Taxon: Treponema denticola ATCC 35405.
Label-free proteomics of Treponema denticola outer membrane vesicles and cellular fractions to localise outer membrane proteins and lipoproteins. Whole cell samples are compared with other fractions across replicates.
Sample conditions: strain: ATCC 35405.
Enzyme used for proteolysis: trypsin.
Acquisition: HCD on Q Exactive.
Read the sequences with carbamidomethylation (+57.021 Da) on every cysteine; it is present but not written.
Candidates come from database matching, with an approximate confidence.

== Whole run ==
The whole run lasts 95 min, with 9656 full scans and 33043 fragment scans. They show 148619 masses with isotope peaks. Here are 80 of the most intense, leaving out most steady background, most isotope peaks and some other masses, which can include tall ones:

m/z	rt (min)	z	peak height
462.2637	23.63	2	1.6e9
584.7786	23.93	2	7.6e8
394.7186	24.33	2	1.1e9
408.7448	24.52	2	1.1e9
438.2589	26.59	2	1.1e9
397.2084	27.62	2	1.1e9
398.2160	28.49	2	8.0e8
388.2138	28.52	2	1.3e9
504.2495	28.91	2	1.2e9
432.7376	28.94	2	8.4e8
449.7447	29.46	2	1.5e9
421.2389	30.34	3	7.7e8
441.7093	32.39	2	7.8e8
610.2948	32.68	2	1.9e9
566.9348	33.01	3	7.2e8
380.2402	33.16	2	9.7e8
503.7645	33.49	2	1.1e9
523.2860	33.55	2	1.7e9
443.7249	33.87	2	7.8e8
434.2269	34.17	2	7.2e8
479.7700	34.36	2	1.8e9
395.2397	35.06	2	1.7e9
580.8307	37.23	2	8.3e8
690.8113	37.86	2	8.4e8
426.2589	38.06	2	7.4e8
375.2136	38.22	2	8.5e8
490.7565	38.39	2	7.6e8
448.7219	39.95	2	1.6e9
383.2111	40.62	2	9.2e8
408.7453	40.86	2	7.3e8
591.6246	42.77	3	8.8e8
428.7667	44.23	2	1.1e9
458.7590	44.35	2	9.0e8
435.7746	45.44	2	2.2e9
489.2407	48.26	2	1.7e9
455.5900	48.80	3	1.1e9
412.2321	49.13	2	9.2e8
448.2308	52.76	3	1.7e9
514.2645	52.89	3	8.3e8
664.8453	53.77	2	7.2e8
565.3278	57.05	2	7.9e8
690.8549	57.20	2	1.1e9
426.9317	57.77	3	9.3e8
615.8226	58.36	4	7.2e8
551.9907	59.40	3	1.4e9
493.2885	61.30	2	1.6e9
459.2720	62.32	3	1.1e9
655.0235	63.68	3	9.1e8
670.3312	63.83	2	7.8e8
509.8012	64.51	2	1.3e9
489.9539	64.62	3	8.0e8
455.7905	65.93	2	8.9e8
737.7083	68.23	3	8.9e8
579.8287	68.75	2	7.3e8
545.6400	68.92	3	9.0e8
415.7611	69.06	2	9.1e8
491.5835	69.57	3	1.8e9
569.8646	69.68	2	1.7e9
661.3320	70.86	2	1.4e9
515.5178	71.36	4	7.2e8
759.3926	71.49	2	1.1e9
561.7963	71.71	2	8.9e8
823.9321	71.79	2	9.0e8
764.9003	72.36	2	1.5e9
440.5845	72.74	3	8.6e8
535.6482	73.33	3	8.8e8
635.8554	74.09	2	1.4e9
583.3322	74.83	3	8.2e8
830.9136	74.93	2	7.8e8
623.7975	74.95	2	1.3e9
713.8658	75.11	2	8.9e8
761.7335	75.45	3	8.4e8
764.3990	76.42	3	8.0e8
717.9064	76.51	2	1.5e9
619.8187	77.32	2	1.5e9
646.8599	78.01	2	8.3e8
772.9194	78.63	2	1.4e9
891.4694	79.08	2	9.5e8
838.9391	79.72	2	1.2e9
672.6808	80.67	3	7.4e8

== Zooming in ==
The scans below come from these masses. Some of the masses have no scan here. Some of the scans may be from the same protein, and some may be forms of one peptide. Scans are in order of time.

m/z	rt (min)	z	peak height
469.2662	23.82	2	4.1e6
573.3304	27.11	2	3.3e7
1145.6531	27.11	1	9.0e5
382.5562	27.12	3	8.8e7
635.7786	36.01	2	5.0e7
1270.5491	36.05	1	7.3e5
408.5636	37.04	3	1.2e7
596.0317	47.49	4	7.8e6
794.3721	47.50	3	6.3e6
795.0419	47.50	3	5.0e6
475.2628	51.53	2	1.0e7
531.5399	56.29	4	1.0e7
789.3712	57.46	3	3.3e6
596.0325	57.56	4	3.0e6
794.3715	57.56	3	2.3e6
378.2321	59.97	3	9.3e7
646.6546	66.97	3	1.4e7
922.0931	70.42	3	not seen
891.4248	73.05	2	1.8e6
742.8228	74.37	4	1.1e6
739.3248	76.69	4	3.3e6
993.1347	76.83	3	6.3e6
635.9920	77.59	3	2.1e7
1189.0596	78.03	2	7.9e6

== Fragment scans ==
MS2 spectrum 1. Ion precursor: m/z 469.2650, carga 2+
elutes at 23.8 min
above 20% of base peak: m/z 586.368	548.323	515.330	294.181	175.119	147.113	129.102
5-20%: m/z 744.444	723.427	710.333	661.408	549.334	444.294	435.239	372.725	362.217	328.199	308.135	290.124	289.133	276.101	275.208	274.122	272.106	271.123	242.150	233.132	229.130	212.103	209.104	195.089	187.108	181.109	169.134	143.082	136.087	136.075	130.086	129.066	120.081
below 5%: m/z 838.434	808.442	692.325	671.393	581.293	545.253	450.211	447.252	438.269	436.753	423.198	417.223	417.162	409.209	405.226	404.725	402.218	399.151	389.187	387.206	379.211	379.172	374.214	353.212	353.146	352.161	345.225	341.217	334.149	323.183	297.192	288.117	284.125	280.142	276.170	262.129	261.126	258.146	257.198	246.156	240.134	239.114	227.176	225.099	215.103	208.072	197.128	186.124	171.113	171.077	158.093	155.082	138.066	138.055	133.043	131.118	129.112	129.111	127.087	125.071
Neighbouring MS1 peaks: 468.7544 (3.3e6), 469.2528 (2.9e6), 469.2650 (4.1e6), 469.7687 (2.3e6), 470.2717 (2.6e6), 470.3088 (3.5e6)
Ranked matches:
* (+26.02)-TSHAAVVAR, 0.85
* something else, 0.15
What each peak is: 129.112: imm. R, 158.093: y1-NH3, 175.119: y1, 187.108: a2, 212.103: b4 2+, 215.103: b2, 229.130: y2-NH3, 242.150: AAV internal, 246.156: y2, 280.142: HAA internal, 328.199: y3-NH3, 334.149: b3-H2O, 341.217: AAVV internal, 345.225: y3, 352.161: b3, 362.217: y7 2+, 379.211: HAAV internal, 423.198: b4, 444.294: y4, 515.330: y5, 586.368: y6, 723.427: y7

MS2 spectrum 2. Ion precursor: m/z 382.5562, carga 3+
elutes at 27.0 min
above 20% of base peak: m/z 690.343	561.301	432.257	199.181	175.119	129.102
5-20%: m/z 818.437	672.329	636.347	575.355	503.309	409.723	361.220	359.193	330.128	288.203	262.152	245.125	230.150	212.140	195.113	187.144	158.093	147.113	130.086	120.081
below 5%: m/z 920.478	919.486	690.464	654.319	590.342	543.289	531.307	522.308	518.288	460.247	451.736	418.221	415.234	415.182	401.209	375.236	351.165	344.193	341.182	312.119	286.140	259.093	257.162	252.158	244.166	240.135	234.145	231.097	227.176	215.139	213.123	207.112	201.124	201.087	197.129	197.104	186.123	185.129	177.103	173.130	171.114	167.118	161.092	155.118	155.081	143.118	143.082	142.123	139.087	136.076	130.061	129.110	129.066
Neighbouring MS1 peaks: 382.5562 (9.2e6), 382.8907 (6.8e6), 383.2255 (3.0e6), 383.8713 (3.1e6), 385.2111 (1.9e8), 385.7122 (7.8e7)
Ranked matches:
* LITKEEAVSR, 0.99
What each peak is: 143.118: AV-CO internal, 158.093: y1-NH3, 171.114: AV internal, 175.119: y1, 187.144: IT-CO internal, 197.129: IT-H2O internal, 199.181: a2, 201.087: EA internal, 212.140: TK-H2O internal, 215.139: IT internal, 227.176: b2, 230.150: TK internal, 231.097: EE-CO internal, 245.125: y2-NH3, 259.093: EE internal, 262.152: y2, 312.119: EEA-H2O internal, 330.128: EEA internal, 341.182: TKE-H2O internal, 344.193: y3-NH3, 359.193: TKE internal, 361.220: y3, 401.209: y7-NH3 2+, 409.723: y7 2+, 415.234: y4-NH3, 432.257: y4, 451.736: y8-NH3 2+, 460.247: y8 2+, 543.289: y5-H2O, 561.301: y5, 672.329: y6-H2O, 690.343: y6, 818.437: y7, 919.486: y8

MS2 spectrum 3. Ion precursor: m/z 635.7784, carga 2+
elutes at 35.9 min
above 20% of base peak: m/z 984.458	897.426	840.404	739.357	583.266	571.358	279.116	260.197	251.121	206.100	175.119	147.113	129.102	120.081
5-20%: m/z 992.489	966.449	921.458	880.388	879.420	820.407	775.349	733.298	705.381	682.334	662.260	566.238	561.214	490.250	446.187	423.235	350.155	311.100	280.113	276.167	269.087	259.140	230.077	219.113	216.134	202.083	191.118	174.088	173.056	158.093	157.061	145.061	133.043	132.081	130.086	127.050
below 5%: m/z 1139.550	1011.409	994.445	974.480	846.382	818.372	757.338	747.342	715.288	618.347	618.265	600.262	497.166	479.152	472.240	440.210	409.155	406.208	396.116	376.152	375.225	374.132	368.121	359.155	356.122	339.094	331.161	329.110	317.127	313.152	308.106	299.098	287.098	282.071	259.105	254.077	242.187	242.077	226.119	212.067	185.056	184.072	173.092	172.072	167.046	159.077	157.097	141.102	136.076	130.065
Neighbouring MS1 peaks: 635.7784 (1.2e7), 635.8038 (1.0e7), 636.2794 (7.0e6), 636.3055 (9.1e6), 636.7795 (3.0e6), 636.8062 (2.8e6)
Ranked matches:
* GDNSGTGVCFTR, 0.99
What each peak is: 120.081: imm. F, 133.043: imm. C(cam), 145.061: a2, 158.093: y1-NH3, 173.056: b2, 175.119: y1, 259.105: a3, 259.140: y2-NH3, 269.087: b3-H2O, 276.167: y2, 287.098: b3, 317.127: GVC internal, 356.122: b4-H2O, 374.132: b4, 406.208: y3-NH3, 409.155: CFT internal, 423.235: y3, 440.210: y8-H2O 2+, 566.238: y4-NH3, 583.266: y4, 682.334: y5, 739.357: y6, 840.404: y7, 879.420: y8-H2O, 897.426: y8, 966.449: y9-H2O, 984.458: y9

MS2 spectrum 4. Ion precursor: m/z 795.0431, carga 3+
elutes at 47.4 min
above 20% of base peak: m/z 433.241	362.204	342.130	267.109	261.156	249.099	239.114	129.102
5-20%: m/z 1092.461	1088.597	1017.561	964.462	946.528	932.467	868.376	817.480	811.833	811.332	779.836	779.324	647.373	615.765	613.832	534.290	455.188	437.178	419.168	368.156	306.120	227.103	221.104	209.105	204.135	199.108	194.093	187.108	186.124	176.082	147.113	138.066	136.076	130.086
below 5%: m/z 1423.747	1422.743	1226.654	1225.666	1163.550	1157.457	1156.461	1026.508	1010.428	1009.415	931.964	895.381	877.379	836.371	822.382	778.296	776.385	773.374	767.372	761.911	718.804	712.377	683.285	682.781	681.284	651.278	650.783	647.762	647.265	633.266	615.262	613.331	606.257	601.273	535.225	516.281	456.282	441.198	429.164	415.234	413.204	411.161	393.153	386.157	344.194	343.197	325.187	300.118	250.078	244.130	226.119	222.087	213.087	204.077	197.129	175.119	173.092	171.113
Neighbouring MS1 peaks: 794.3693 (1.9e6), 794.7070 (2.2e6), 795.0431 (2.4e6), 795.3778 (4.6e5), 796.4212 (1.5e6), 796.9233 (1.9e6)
Ranked matches:
* HETSPEDVGGM(+15.99)HAAEGILTATGGK at M+2, 0.99
What each peak is: 129.102: y1-H2O, 130.086: y1-NH3, 147.113: y1, 171.113: GI internal, 173.092: y4-NH3 2+, 186.124: y2-H2O, 187.108: y2-NH3, 199.108: PE-CO internal, 204.135: y2, 209.105: HA internal, 227.103: PE internal, 239.114: a2, 244.130: y3-NH3, 249.099: b2-H2O, 261.156: y3, 267.109: b2, 342.130: PED internal, 344.194: y4-H2O, 362.204: y4, 368.156: b3, 415.234: y5-H2O, 429.164: SPED internal, 433.241: y5, 437.178: b4-H2O, 441.198: PEDV internal, 455.188: b4, 516.281: y6-H2O, 534.290: y6, 613.331: y13 2+, 613.832: y13 2+ isotope, 647.265: b12 2+, 647.373: y7, 647.762: b12 2+ isotope, 681.284: b6, 682.781: b13 2+, 683.285: b13 2+ isotope, 778.296: b7-H2O, 811.332: b16 2+, 811.833: b16 2+ isotope, 817.480: y9, 895.381: b8, 946.528: y10, 1009.415: b10, 1017.561: y11, 1088.597: y12, 1092.461: b11-CH4SO, 1156.461: b11, 1157.457: b11 isotope, 1225.666: y13, 1422.743: y16-CH4SO, 1423.747: y16-CH4SO isotope

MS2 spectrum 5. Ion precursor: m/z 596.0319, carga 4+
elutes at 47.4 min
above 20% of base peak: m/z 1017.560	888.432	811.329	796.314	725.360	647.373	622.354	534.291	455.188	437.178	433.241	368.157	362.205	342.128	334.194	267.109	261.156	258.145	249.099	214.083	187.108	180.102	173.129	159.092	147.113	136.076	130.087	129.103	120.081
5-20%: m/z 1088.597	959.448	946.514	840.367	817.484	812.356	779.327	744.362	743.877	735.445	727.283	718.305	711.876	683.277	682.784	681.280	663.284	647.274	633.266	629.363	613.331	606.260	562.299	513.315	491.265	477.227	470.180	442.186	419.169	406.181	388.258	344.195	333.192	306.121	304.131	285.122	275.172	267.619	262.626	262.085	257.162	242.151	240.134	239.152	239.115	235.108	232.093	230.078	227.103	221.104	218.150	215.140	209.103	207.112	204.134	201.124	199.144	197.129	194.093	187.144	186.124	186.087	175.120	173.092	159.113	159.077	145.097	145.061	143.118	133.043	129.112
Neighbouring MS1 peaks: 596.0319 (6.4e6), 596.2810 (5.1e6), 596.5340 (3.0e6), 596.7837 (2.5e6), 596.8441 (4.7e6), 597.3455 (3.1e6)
Ranked matches:
* HETSPEDVGGM(+15.99)HAAEGILTATGGK, 0.99
What each peak is: 129.103: y1-H2O, 130.087: y1-NH3, 147.113: y1, 159.077: TG internal, 173.092: y4-NH3 2+, 186.124: y2-H2O, 187.108: y2-NH3, 187.144: LT-CO internal, 197.129: LT-H2O internal, 204.134: y2, 209.103: HA internal, 215.140: LT internal, 227.103: PE internal, 239.115: a2, 249.099: b2-H2O, 261.156: y3, 262.085: GGM(+15.99) internal, 267.109: b2, 267.619: b5-H2O 2+, 342.128: PED internal, 344.195: y4-H2O, 362.205: y4, 368.157: b3, 433.241: y5, 437.178: b4-H2O, 455.188: b4, 534.291: y6, 613.331: y13 2+, 629.363: y7-H2O, 647.373: y7, 681.280: b6, 682.784: b13 2+, 711.876: y16-CH4SO 2+, 718.305: b14 2+, 743.877: y16 2+, 796.314: b7, 811.329: b16 2+, 817.484: y9, 946.514: y10, 1017.560: y11, 1088.597: y12

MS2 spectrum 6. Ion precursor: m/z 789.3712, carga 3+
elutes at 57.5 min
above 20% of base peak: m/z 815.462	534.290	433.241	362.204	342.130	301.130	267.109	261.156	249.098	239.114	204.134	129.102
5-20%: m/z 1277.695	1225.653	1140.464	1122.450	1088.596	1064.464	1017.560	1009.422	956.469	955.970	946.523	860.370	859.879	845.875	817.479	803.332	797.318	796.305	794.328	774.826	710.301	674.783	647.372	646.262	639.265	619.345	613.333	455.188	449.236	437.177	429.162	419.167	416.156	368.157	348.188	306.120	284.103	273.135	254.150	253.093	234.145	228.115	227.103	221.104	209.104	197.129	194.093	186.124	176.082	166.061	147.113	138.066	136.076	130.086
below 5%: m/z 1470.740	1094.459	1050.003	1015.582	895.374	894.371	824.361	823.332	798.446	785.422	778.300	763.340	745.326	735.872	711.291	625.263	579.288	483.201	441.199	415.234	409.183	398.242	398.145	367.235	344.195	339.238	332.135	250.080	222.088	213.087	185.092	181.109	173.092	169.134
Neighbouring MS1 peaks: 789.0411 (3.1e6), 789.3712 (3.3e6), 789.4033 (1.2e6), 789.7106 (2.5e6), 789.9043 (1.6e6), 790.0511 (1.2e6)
Ranked matches:
* HETSPEDVGGMHAAEGILTATGGK at M+1, 0.90
What each peak is: 129.102: y1-H2O, 130.086: y1-NH3, 147.113: y1, 173.092: y4-NH3 2+, 181.109: HA-CO internal, 185.092: SP internal, 186.124: y2-H2O, 204.134: y2, 209.104: HA internal, 227.103: PE internal, 239.114: a2, 249.098: b2-H2O, 261.156: y3, 267.109: b2, 342.130: PED internal, 344.195: y4-H2O, 362.204: y4, 368.157: b3, 409.183: HAAE internal, 415.234: y5-H2O, 429.162: SPED internal, 433.241: y5, 437.177: b4-H2O, 441.199: PEDV internal, 455.188: b4, 534.290: y6, 613.333: y13 2+, 639.265: b12 2+, 647.372: y7, 674.783: b13 2+, 710.301: b14 2+, 735.872: y16 2+, 774.826: b15 2+, 778.300: b7-H2O, 794.328: b16-H2O 2+, 796.305: b7, 803.332: b16 2+, 817.479: y9, 859.879: b17 2+, 895.374: b8, 946.523: y10, 955.970: y20 2+, 956.469: y20 2+ isotope, 1009.422: b10, 1017.560: y11, 1050.003: y22 2+, 1088.596: y12, 1122.450: b11-H2O, 1140.464: b11, 1225.653: y13, 1470.740: y16

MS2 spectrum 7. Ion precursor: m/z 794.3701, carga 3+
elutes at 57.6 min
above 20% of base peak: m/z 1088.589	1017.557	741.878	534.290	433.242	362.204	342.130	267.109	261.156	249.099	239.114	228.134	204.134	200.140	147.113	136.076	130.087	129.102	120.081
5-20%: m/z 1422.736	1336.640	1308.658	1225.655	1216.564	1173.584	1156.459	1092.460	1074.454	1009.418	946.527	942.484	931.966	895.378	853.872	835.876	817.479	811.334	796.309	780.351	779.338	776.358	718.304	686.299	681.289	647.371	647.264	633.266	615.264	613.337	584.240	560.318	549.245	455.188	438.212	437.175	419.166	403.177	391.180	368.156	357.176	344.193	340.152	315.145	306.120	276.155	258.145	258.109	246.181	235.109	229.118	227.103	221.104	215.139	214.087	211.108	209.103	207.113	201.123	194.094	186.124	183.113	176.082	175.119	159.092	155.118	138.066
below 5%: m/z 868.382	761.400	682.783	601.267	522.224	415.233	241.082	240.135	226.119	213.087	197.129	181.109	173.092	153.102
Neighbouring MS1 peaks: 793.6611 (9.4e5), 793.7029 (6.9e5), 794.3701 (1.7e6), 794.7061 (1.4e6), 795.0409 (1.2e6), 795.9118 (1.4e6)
The same neutral mass as scan 5, at another charge, but 10 min later. Recurring here: scan 5's y5, y6, y7, y9, y10, y11, y12 and y13 2+.
Ranked matches:
* HETSPEDVGGM(+15.99)HAAEGILTATGGK, 0.99
What each peak is: 129.102: y1-H2O, 130.087: y1-NH3, 147.113: y1, 173.092: y4-NH3 2+, 181.109: HA-CO internal, 186.124: y2-H2O, 197.129: LT-H2O internal, 204.134: y2, 209.103: HA internal, 215.139: LT internal, 227.103: PE internal, 239.114: a2, 249.099: b2-H2O, 258.109: AEG internal, 261.156: y3, 267.109: b2, 342.130: PED internal, 344.193: y4-H2O, 362.204: y4, 368.156: b3, 415.233: y5-H2O, 433.242: y5, 437.175: b4-H2O, 455.188: b4, 534.290: y6, 613.337: y13 2+, 647.264: b12 2+, 647.371: y7, 681.289: b6, 682.783: b13 2+, 718.304: b14 2+, 796.309: b7, 811.334: b16 2+, 817.479: y9, 895.378: b8, 946.527: y10, 1009.418: b10, 1017.557: y11, 1088.589: y12, 1092.460: b11-CH4SO, 1156.459: b11, 1225.655: y13, 1422.736: y16-CH4SO

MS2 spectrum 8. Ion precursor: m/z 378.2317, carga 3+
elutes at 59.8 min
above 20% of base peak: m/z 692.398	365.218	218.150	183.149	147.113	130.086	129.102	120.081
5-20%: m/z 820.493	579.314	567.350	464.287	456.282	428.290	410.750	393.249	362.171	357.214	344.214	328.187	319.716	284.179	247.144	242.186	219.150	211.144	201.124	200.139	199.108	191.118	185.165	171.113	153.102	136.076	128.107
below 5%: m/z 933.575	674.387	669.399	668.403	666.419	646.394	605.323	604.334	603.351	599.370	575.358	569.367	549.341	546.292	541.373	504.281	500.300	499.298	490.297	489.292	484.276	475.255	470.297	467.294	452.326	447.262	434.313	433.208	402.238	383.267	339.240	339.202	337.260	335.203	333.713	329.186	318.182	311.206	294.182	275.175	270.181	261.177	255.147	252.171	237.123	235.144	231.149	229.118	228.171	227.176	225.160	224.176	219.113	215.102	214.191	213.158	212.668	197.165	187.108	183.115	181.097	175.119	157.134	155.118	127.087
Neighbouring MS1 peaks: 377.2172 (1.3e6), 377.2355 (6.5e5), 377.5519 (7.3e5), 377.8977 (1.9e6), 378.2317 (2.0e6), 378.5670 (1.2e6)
Ranked matches:
* TPIKLDVFAK at M+1, 0.99
What each peak is: 120.081: imm. F, 129.102: y1-H2O, 130.086: y1-NH3, 147.113: y1, 171.113: a2, 181.097: b2-H2O, 183.115: y3 2+, 183.149: PI-CO internal, 187.108: DV-CO internal, 191.118: FA-CO internal, 199.108: b2, 200.139: y2-H2O, 201.124: y2-NH3, 211.144: PI internal, 214.191: IK-CO internal, 215.102: DV internal, 218.150: y2, 219.113: FA internal, 219.150: VF-CO internal, 229.118: LD internal, 242.186: IK internal, 247.144: VF internal, 294.182: b3-H2O, 318.182: VFA internal, 328.187: LDV internal, 339.240: PIK internal, 344.214: y9 3+, 357.214: KLD internal, 362.171: DVF internal, 365.218: y3, 402.238: y7-NH3 2+, 410.750: y7 2+, 433.208: DVFA internal, 447.262: y4-NH3, 452.326: PIKL internal, 456.282: KLDV internal, 464.287: y4, 467.294: y8 2+, 470.297: IKLD internal, 475.255: LDVF internal, 567.350: PIKLD internal, 579.314: y5, 666.419: PIKLDV internal, 668.403: b6, 674.387: y6-H2O, 692.398: y6, 820.493: y7, 933.575: y8

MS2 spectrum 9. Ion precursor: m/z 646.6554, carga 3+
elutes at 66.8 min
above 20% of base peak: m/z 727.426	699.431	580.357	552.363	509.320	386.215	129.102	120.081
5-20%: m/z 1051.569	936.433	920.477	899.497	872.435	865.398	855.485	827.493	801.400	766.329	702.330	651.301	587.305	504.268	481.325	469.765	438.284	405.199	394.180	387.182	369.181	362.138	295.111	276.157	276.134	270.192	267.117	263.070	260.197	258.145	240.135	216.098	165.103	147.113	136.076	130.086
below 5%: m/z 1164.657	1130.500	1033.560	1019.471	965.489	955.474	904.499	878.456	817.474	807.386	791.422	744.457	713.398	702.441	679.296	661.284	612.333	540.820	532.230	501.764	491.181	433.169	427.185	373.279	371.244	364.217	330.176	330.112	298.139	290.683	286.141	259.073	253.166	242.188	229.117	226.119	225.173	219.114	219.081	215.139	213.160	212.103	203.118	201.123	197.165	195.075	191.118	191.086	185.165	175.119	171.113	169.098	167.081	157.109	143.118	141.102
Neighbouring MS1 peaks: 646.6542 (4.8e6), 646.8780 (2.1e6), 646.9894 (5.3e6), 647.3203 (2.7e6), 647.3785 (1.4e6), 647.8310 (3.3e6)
Ranked matches:
* RLPAAAFQM(+15.99)AVDM(+15.99)VEEK, 0.99
What each peak is: 120.081: imm. F, 129.102: y1-H2O, 130.086: y1-NH3, 141.102: PA-CO internal, 143.118: AV-CO internal, 147.113: y1, 169.098: PA internal, 171.113: AV internal, 175.119: b3-H2O 2+, 191.086: M(+15.99)A-CO internal, 191.118: AF-CO internal, 201.123: VE-CO internal, 219.081: M(+15.99)A internal, 219.114: AF internal, 229.117: VE internal, 240.135: PAA internal, 253.166: b2-NH3, 258.145: y2-H2O, 263.070: DM(+15.99) internal, 270.192: b2, 276.134: FQ internal, 276.157: y2, 286.141: AVD internal, 290.683: b6 2+, 362.138: VDM(+15.99) internal, 364.217: b7 2+, 405.199: y3, 438.284: b4, 481.325: a5, 491.181: DM(+15.99)VE internal, 501.764: b9 2+, 504.268: y4, 509.320: b5, 552.363: a6, 580.357: b6, 587.305: y5-CH4SO, 651.301: y5, 699.431: a7, 702.330: y6-CH4SO, 727.426: b7, 766.329: y6, 801.400: y7-CH4SO, 827.493: a8, 855.485: b8, 865.398: y7, 872.435: y8-CH4SO, 936.433: y8, 1019.471: y9-CH4SO

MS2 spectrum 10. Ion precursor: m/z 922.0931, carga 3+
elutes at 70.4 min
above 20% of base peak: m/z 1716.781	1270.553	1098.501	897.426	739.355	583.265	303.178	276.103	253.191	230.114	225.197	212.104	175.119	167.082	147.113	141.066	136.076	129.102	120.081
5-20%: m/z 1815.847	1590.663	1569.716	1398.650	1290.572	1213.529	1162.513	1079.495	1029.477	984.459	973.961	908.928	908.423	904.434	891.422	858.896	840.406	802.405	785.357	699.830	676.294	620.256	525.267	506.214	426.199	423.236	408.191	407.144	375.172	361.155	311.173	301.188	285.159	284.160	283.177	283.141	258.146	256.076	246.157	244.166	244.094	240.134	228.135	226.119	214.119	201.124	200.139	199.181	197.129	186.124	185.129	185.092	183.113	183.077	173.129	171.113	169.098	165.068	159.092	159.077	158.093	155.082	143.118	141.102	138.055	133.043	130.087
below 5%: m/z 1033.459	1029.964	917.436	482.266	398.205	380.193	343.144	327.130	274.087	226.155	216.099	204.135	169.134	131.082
Ranked matches:
* GTAVNVM(+15.99)QMVFGNKGDNSGTGVCFTR at M+1, 0.80
* GTAVNVMQM(+15.99)VFGNKGDNSGTGVCFTR at M+1, 0.10
* GTAVN(+0.98)VM(+15.99)QMVFGNKGDNSGTGVCFTR, 0.05
What each peak is for the leading candidate: 120.081: imm. F, 131.082: a2, 133.043: imm. C(cam), 141.066: b2-H2O, 143.118: AV-CO internal, 158.093: y1-NH3, 159.077: b2, 171.113: AV internal, 175.119: y1, 186.124: KG internal, 212.104: b3-H2O, 214.119: VN internal, 216.099: GTG internal, 230.114: b3, 240.134: TGV-H2O internal, 258.146: TGV internal, 276.103: M(+15.99)Q internal, 285.159: AVN internal, 311.173: b4-H2O, 361.155: NVM(+15.99) internal, 375.172: VM(+15.99)Q internal, 407.144: M(+15.99)QM internal, 423.236: y3, 426.199: b5-NH3, 506.214: VM(+15.99)QM internal, 525.267: b6-NH3, 583.265: y4, 699.830: y13 2+, 739.355: y6, 785.357: y15 2+, 840.406: y7, 858.896: y16 2+, 897.426: y8, 908.423: y17 2+, 908.928: y17 2+ isotope, 984.459: y9, 1098.501: y10, 1162.513: b23-NH3 2+, 1213.529: y11, 1270.553: y12, 1398.650: y13, 1569.716: y15, 1716.781: y16, 1815.847: y17

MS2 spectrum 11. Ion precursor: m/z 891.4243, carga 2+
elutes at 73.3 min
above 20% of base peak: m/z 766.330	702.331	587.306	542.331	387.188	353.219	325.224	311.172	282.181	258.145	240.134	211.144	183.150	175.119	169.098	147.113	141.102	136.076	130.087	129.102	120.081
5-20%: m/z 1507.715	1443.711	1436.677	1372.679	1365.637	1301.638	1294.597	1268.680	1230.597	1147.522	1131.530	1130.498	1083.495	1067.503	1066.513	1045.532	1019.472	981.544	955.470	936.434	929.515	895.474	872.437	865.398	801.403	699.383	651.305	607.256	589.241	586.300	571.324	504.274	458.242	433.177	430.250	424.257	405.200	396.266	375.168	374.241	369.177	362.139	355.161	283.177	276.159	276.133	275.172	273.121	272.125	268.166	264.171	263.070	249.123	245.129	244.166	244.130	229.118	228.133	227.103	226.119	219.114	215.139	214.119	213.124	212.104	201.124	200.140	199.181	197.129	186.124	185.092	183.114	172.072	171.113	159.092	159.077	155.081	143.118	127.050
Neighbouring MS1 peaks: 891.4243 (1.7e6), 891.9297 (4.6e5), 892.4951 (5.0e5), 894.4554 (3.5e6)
Against scan 9, the neutral mass is about 156.11 Da lighter. The peaks in common include scan 9's y1, y2, y3, y4, y5, y6, y7 and y8. Shifted by that mass: scan 9's b4 to 282.181 (b3 here), b5 to 353.219 (b4 here), b6 to 424.257 (b5 here), b7 to 571.324 (b6 here), b8 to 699.383 (b7 here).
Ranked matches:
* LPAAAFQM(+15.99)AVDM(+15.99)VEEK, 0.99
What each peak is: 120.081: imm. F, 129.102: y1-H2O, 130.087: y1-NH3, 147.113: y1, 183.150: a2, 211.144: b2, 214.119: AAA internal, 240.134: PAA internal, 258.145: y2-H2O, 264.171: b3-H2O, 276.159: y2, 282.181: b3, 311.172: PAAA internal, 325.224: a4, 353.219: b4, 362.139: VDM(+15.99) internal, 387.188: y3-H2O, 405.200: y3, 424.257: b5, 433.177: M(+15.99)AVD internal, 458.242: PAAAF internal, 504.274: y4, 571.324: b6, 586.300: PAAAFQ internal, 587.306: y5-CH4SO, 651.305: y5, 699.383: b7, 702.331: y6-CH4SO, 766.330: y6, 801.403: y7-CH4SO, 865.398: y7, 872.437: y8-CH4SO, 936.434: y8, 1019.472: y9-CH4SO, 1294.597: y11-CH4SO, 1365.637: y12-CH4SO, 1436.677: y13-CH4SO, 1507.715: y14-CH4SO

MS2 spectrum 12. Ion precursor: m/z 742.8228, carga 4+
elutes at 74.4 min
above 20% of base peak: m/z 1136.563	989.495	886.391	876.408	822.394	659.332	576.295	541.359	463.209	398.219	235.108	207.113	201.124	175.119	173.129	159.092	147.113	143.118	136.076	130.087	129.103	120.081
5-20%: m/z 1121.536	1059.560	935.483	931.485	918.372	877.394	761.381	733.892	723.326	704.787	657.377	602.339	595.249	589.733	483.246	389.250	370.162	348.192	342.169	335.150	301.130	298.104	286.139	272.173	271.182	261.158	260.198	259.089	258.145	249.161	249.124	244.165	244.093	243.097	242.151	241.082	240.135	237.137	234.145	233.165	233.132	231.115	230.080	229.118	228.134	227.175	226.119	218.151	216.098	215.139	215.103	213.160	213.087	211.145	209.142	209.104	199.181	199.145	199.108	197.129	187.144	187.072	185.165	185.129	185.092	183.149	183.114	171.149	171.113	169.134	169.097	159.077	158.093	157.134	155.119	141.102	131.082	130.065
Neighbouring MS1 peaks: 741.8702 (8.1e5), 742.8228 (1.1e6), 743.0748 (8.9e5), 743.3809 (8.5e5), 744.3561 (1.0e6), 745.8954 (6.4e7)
Ranked matches:
* HYKDMQDMEFTVEEGELYM(+15.99)LQCR, 0.90
What each peak is: 120.081: imm. F, 136.076: imm. Y, 158.093: y1-NH3, 175.119: y1, 301.130: b2, 335.150: y2, 348.192: FTV internal, 463.209: y3, 576.295: y4, 589.733: b9 2+, 595.249: b14 3+, 659.332: y5-CH4SO, 704.787: b11-H2O 2+, 723.326: y5, 822.394: y6-CH4SO, 886.391: y6, 918.372: b7, 935.483: y7-CH4SO, 1121.536: y9-CH4SO

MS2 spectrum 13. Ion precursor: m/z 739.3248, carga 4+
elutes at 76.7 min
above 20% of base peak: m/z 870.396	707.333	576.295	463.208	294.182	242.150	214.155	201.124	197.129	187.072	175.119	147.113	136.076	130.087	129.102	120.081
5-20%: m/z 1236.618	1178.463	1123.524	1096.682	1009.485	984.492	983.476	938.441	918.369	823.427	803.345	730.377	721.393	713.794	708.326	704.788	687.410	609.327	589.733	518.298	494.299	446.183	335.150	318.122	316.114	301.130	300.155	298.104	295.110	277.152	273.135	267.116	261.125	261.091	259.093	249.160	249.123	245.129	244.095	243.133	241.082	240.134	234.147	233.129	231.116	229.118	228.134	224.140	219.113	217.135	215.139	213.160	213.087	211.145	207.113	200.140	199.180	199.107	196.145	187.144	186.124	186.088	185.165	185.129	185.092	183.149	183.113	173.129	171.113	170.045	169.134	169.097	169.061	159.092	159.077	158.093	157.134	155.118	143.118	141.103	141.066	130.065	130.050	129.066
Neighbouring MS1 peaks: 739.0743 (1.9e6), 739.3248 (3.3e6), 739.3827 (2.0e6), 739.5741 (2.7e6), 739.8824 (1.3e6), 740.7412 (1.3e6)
Ranked matches:
* HYKDMQDMEFTVEEGELYMLQCR at M+2, 0.99
What each peak is: 120.081: imm. F, 136.076: imm. Y, 158.093: y1-NH3, 175.119: y1, 273.135: a2, 298.104: EEG-H2O internal, 300.155: GEL internal, 301.130: b2, 316.114: EEG internal, 318.122: y2-NH3, 335.150: y2, 446.183: y3-NH3, 463.208: y3, 576.295: y4, 589.733: b9 2+, 704.788: b11-H2O 2+, 707.333: y5, 713.794: b11 2+, 803.345: b6, 870.396: y6, 918.369: b7, 983.476: y7, 1178.463: b9

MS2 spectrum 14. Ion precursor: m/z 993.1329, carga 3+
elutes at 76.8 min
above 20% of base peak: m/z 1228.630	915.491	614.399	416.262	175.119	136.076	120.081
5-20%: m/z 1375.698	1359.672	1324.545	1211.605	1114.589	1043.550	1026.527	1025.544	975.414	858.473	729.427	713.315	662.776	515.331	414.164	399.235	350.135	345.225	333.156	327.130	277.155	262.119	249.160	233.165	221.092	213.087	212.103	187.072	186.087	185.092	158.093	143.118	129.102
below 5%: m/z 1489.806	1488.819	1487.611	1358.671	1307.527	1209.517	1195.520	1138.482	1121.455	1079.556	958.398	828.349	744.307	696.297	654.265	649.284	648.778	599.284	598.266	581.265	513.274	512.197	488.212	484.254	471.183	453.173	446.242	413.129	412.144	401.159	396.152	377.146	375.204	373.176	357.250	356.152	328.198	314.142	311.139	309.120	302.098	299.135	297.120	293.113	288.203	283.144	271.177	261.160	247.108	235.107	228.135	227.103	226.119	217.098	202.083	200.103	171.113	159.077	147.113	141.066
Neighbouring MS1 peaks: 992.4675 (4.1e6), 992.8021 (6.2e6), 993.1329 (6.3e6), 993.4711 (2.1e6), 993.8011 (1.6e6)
Ranked matches:
* DPNSGKNDFYGEYLFNAQGEDVVAGIR at M+2, 0.99
What each peak is: 120.081: imm. F, 136.076: imm. Y, 143.118: VA-CO internal, 158.093: y1-NH3, 159.077: GE-CO internal, 171.113: VA internal, 175.119: y1, 185.092: a2, 186.087: NA internal, 187.072: GE internal, 200.103: AQ internal, 202.083: NS internal, 212.103: PN internal, 213.087: b2, 221.092: YG internal, 228.135: VAG internal, 233.165: LF-CO internal, 249.160: YL-CO internal, 261.160: LF internal, 262.119: FN internal, 271.177: y2-NH3, 277.155: YL internal, 283.144: FY-CO internal, 288.203: y2, 293.113: EY internal, 299.135: a3, 302.098: GED internal, 309.120: b3-H2O, 311.139: FY internal, 327.130: b3, 328.198: y3-NH3, 333.156: FNA internal, 345.225: y3, 350.135: YGE internal, 375.204: LFN internal, 377.146: NDF internal, 396.152: b4-H2O, 399.235: y4-NH3, 414.164: b4, 416.262: y4, 446.242: LFNA internal, 453.173: b5-H2O, 471.183: b5, 484.254: PNSGK internal, 488.212: b9 2+, 513.274: y10-H2O 2+, 515.331: y5, 581.265: b6-H2O, 599.284: b6, 614.399: y6, 654.265: b12-NH3 2+, 662.776: b12 2+, 696.297: b7-NH3, 729.427: y7, 744.307: b13 2+, 828.349: b8, 858.473: y8, 915.491: y9, 958.398: b9-NH3, 975.414: b9, 1025.544: y10-H2O, 1026.527: y10-NH3, 1043.550: y10, 1114.589: y11, 1121.455: b10-NH3, 1138.482: b10, 1211.605: y12-NH3, 1228.630: y12, 1307.527: b12-NH3, 1324.545: b12, 1358.671: y13-NH3, 1359.672: y13-NH3 isotope, 1375.698: y13, 1487.611: b13

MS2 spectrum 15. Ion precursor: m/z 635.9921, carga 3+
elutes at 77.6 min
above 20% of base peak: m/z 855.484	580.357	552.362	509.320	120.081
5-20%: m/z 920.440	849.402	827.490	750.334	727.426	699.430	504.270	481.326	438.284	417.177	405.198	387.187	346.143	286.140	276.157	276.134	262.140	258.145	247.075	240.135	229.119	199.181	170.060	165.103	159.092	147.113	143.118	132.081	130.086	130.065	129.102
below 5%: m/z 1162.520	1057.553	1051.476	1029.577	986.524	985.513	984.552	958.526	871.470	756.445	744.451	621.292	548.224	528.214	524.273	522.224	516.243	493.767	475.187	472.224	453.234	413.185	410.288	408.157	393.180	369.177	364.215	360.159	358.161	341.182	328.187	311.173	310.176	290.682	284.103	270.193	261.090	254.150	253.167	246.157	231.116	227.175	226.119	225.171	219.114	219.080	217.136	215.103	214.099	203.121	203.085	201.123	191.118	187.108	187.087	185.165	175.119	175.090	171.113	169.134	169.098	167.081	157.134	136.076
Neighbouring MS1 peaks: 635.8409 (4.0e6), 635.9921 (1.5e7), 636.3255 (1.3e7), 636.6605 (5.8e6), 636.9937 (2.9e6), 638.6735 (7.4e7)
Compared with scan 9, the neutral mass is about 31.99 Da lighter. Shared peaks include scan 9's b6 2+, b7, b7 2+, b8, y1, y2, y3 and y4.
Ranked matches:
* RLPAAAFQMAVDMVEEK, 0.99
What each peak is: 120.081: imm. F, 129.102: y1-H2O, 130.086: y1-NH3, 143.118: AV-CO internal, 147.113: y1, 169.098: PA internal, 171.113: AV internal, 175.090: MA-CO internal, 175.119: b3-H2O 2+, 187.108: VD-CO internal, 191.118: AF-CO internal, 201.123: VE-CO internal, 203.085: MA internal, 203.121: MV-CO internal, 215.103: VD internal, 219.080: DM-CO internal, 219.114: AF internal, 229.119: VE internal, 231.116: MV internal, 240.135: PAA internal, 246.157: b5-H2O 2+, 247.075: DM internal, 253.167: b2-NH3, 258.145: y2-H2O, 270.193: b2, 276.134: FQ internal, 276.157: y2, 286.140: AVD internal, 290.682: b6 2+, 311.173: PAAA internal, 346.143: VDM internal, 358.161: VEE internal, 360.159: MVE internal, 364.215: b7 2+, 387.187: y3-H2O, 405.198: y3, 410.288: a4, 417.177: MAVD internal, 438.284: b4, 475.187: DMVE internal, 481.326: a5, 493.767: b9 2+, 504.270: y4, 509.320: b5, 552.362: a6, 580.357: b6, 699.430: a7, 727.426: b7, 750.334: y6, 827.490: a8, 849.402: y7, 855.484: b8, 920.440: y8, 958.526: a9, 986.524: b9, 1051.476: y9, 1057.553: b10, 1162.520: y10-NH3

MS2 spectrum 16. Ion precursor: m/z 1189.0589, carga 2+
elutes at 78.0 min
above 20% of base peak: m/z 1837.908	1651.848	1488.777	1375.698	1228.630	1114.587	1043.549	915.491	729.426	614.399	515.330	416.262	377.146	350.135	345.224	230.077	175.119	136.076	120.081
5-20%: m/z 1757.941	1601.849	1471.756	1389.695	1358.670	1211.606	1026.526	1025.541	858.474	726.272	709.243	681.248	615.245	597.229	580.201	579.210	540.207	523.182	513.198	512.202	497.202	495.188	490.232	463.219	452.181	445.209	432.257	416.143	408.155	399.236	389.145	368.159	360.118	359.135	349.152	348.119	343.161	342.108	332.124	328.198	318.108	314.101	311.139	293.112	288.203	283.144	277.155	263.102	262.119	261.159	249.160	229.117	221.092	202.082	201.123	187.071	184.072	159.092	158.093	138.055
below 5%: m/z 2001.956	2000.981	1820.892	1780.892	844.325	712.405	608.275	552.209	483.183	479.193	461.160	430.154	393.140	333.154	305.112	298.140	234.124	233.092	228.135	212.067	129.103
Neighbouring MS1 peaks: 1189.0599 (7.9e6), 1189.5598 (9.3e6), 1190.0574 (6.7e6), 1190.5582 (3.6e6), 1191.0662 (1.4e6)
Ranked matches:
* NDFYGEYLFNAQGEDVVAGIR, 0.99
What each peak is: 120.081: imm. F, 136.076: imm. Y, 158.093: y1-NH3, 175.119: y1, 187.071: GE internal, 202.082: a2, 212.067: b2-H2O, 221.092: YG internal, 228.135: VAG internal, 230.077: b2, 234.124: FN-CO internal, 249.160: YL-CO internal, 261.159: LF internal, 262.119: FN internal, 263.102: DF internal, 277.155: YL internal, 283.144: FY-CO internal, 288.203: y2, 293.112: EY internal, 311.139: FY internal, 328.198: y3-NH3, 332.124: YGE-H2O internal, 333.154: FNA internal, 345.224: y3, 349.152: a3, 350.135: YGE internal, 359.135: b3-H2O, 360.118: b3-NH3, 368.159: FYG internal, 377.146: b3, 399.236: y4-NH3, 416.262: y4, 430.154: QGED internal, 463.219: GEYL internal, 497.202: FYGE internal, 513.198: YGEY internal, 515.330: y5, 523.182: b4-NH3, 540.207: b4, 580.201: b5-NH3, 597.229: b5, 614.399: y6, 709.243: b6-NH3, 712.405: y7-NH3, 726.272: b6, 729.426: y7, 858.474: y8, 915.491: y9, 1025.541: y10-H2O, 1026.526: y10-NH3, 1043.549: y10, 1114.587: y11, 1211.606: y12-NH3, 1228.630: y12, 1358.670: y13-NH3, 1375.698: y13, 1471.756: y14-NH3, 1488.777: y14, 1651.848: y15, 1780.892: y16, 1820.892: y17-NH3, 1837.908: y17, 2000.981: y18
Probable second peptide in the scan: DINFMGVIVTNENVTLADKER (2+, m/z 1189.61): 229.117: b2, 343.161: b3, 432.257: y3, 490.232: b4, 1389.695: y12, 1601.849: y14, 1757.941: y16

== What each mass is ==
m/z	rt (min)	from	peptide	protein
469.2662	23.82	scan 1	(+26.02)-TSHAAVVAR	ppdK
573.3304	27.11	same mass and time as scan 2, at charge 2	LITKEEAVSR	ppdK
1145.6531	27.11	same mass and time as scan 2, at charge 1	LITKEEAVSR	ppdK
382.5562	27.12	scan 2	LITKEEAVSR	ppdK
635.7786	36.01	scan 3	GDNSGTGVCFTR	ppdK
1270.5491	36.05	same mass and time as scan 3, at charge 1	GDNSGTGVCFTR	ppdK
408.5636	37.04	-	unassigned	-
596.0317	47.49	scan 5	HETSPEDVGGM(+15.99)HAAEGILTATGGK	ppdK
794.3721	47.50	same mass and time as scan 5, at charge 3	HETSPEDVGGM(+15.99)HAAEGILTATGGK	ppdK
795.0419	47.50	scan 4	HETSPEDVGGM(+15.99)HAAEGILTATGGK at M+2	ppdK
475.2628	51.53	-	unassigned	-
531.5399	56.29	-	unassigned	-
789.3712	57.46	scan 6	HETSPEDVGGMHAAEGILTATGGK at M+1	ppdK
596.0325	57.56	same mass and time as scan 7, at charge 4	HETSPEDVGGM(+15.99)HAAEGILTATGGK	ppdK
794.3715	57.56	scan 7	HETSPEDVGGM(+15.99)HAAEGILTATGGK	ppdK
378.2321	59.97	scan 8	TPIKLDVFAK at M+1	ppdK
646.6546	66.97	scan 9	RLPAAAFQM(+15.99)AVDM(+15.99)VEEK	ppdK
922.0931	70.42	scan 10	GTAVNVM(+15.99)QMVFGNKGDNSGTGVCFTR at M+1 (modification uncertain)	ppdK
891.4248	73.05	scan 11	LPAAAFQM(+15.99)AVDM(+15.99)VEEK	ppdK
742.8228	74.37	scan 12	HYKDMQDMEFTVEEGELYM(+15.99)LQCR	ppdK
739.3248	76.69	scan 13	HYKDMQDMEFTVEEGELYMLQCR at M+2	ppdK
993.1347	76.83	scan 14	DPNSGKNDFYGEYLFNAQGEDVVAGIR at M+2	ppdK
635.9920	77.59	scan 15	RLPAAAFQMAVDMVEEK	ppdK
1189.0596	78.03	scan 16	NDFYGEYLFNAQGEDVVAGIR	ppdK

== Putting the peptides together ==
- Scans 1, 2, 3, 4, 5, 6, 7, 8, 9, 10, 11, 12, 13, 14, 15 and 16: 11 peptides of Pyruvate, phosphate dikinase (ppdK, Q73MK7). These scans cover residues 249-311, 330-352, 356-382 and 446-478 of its 933 residues.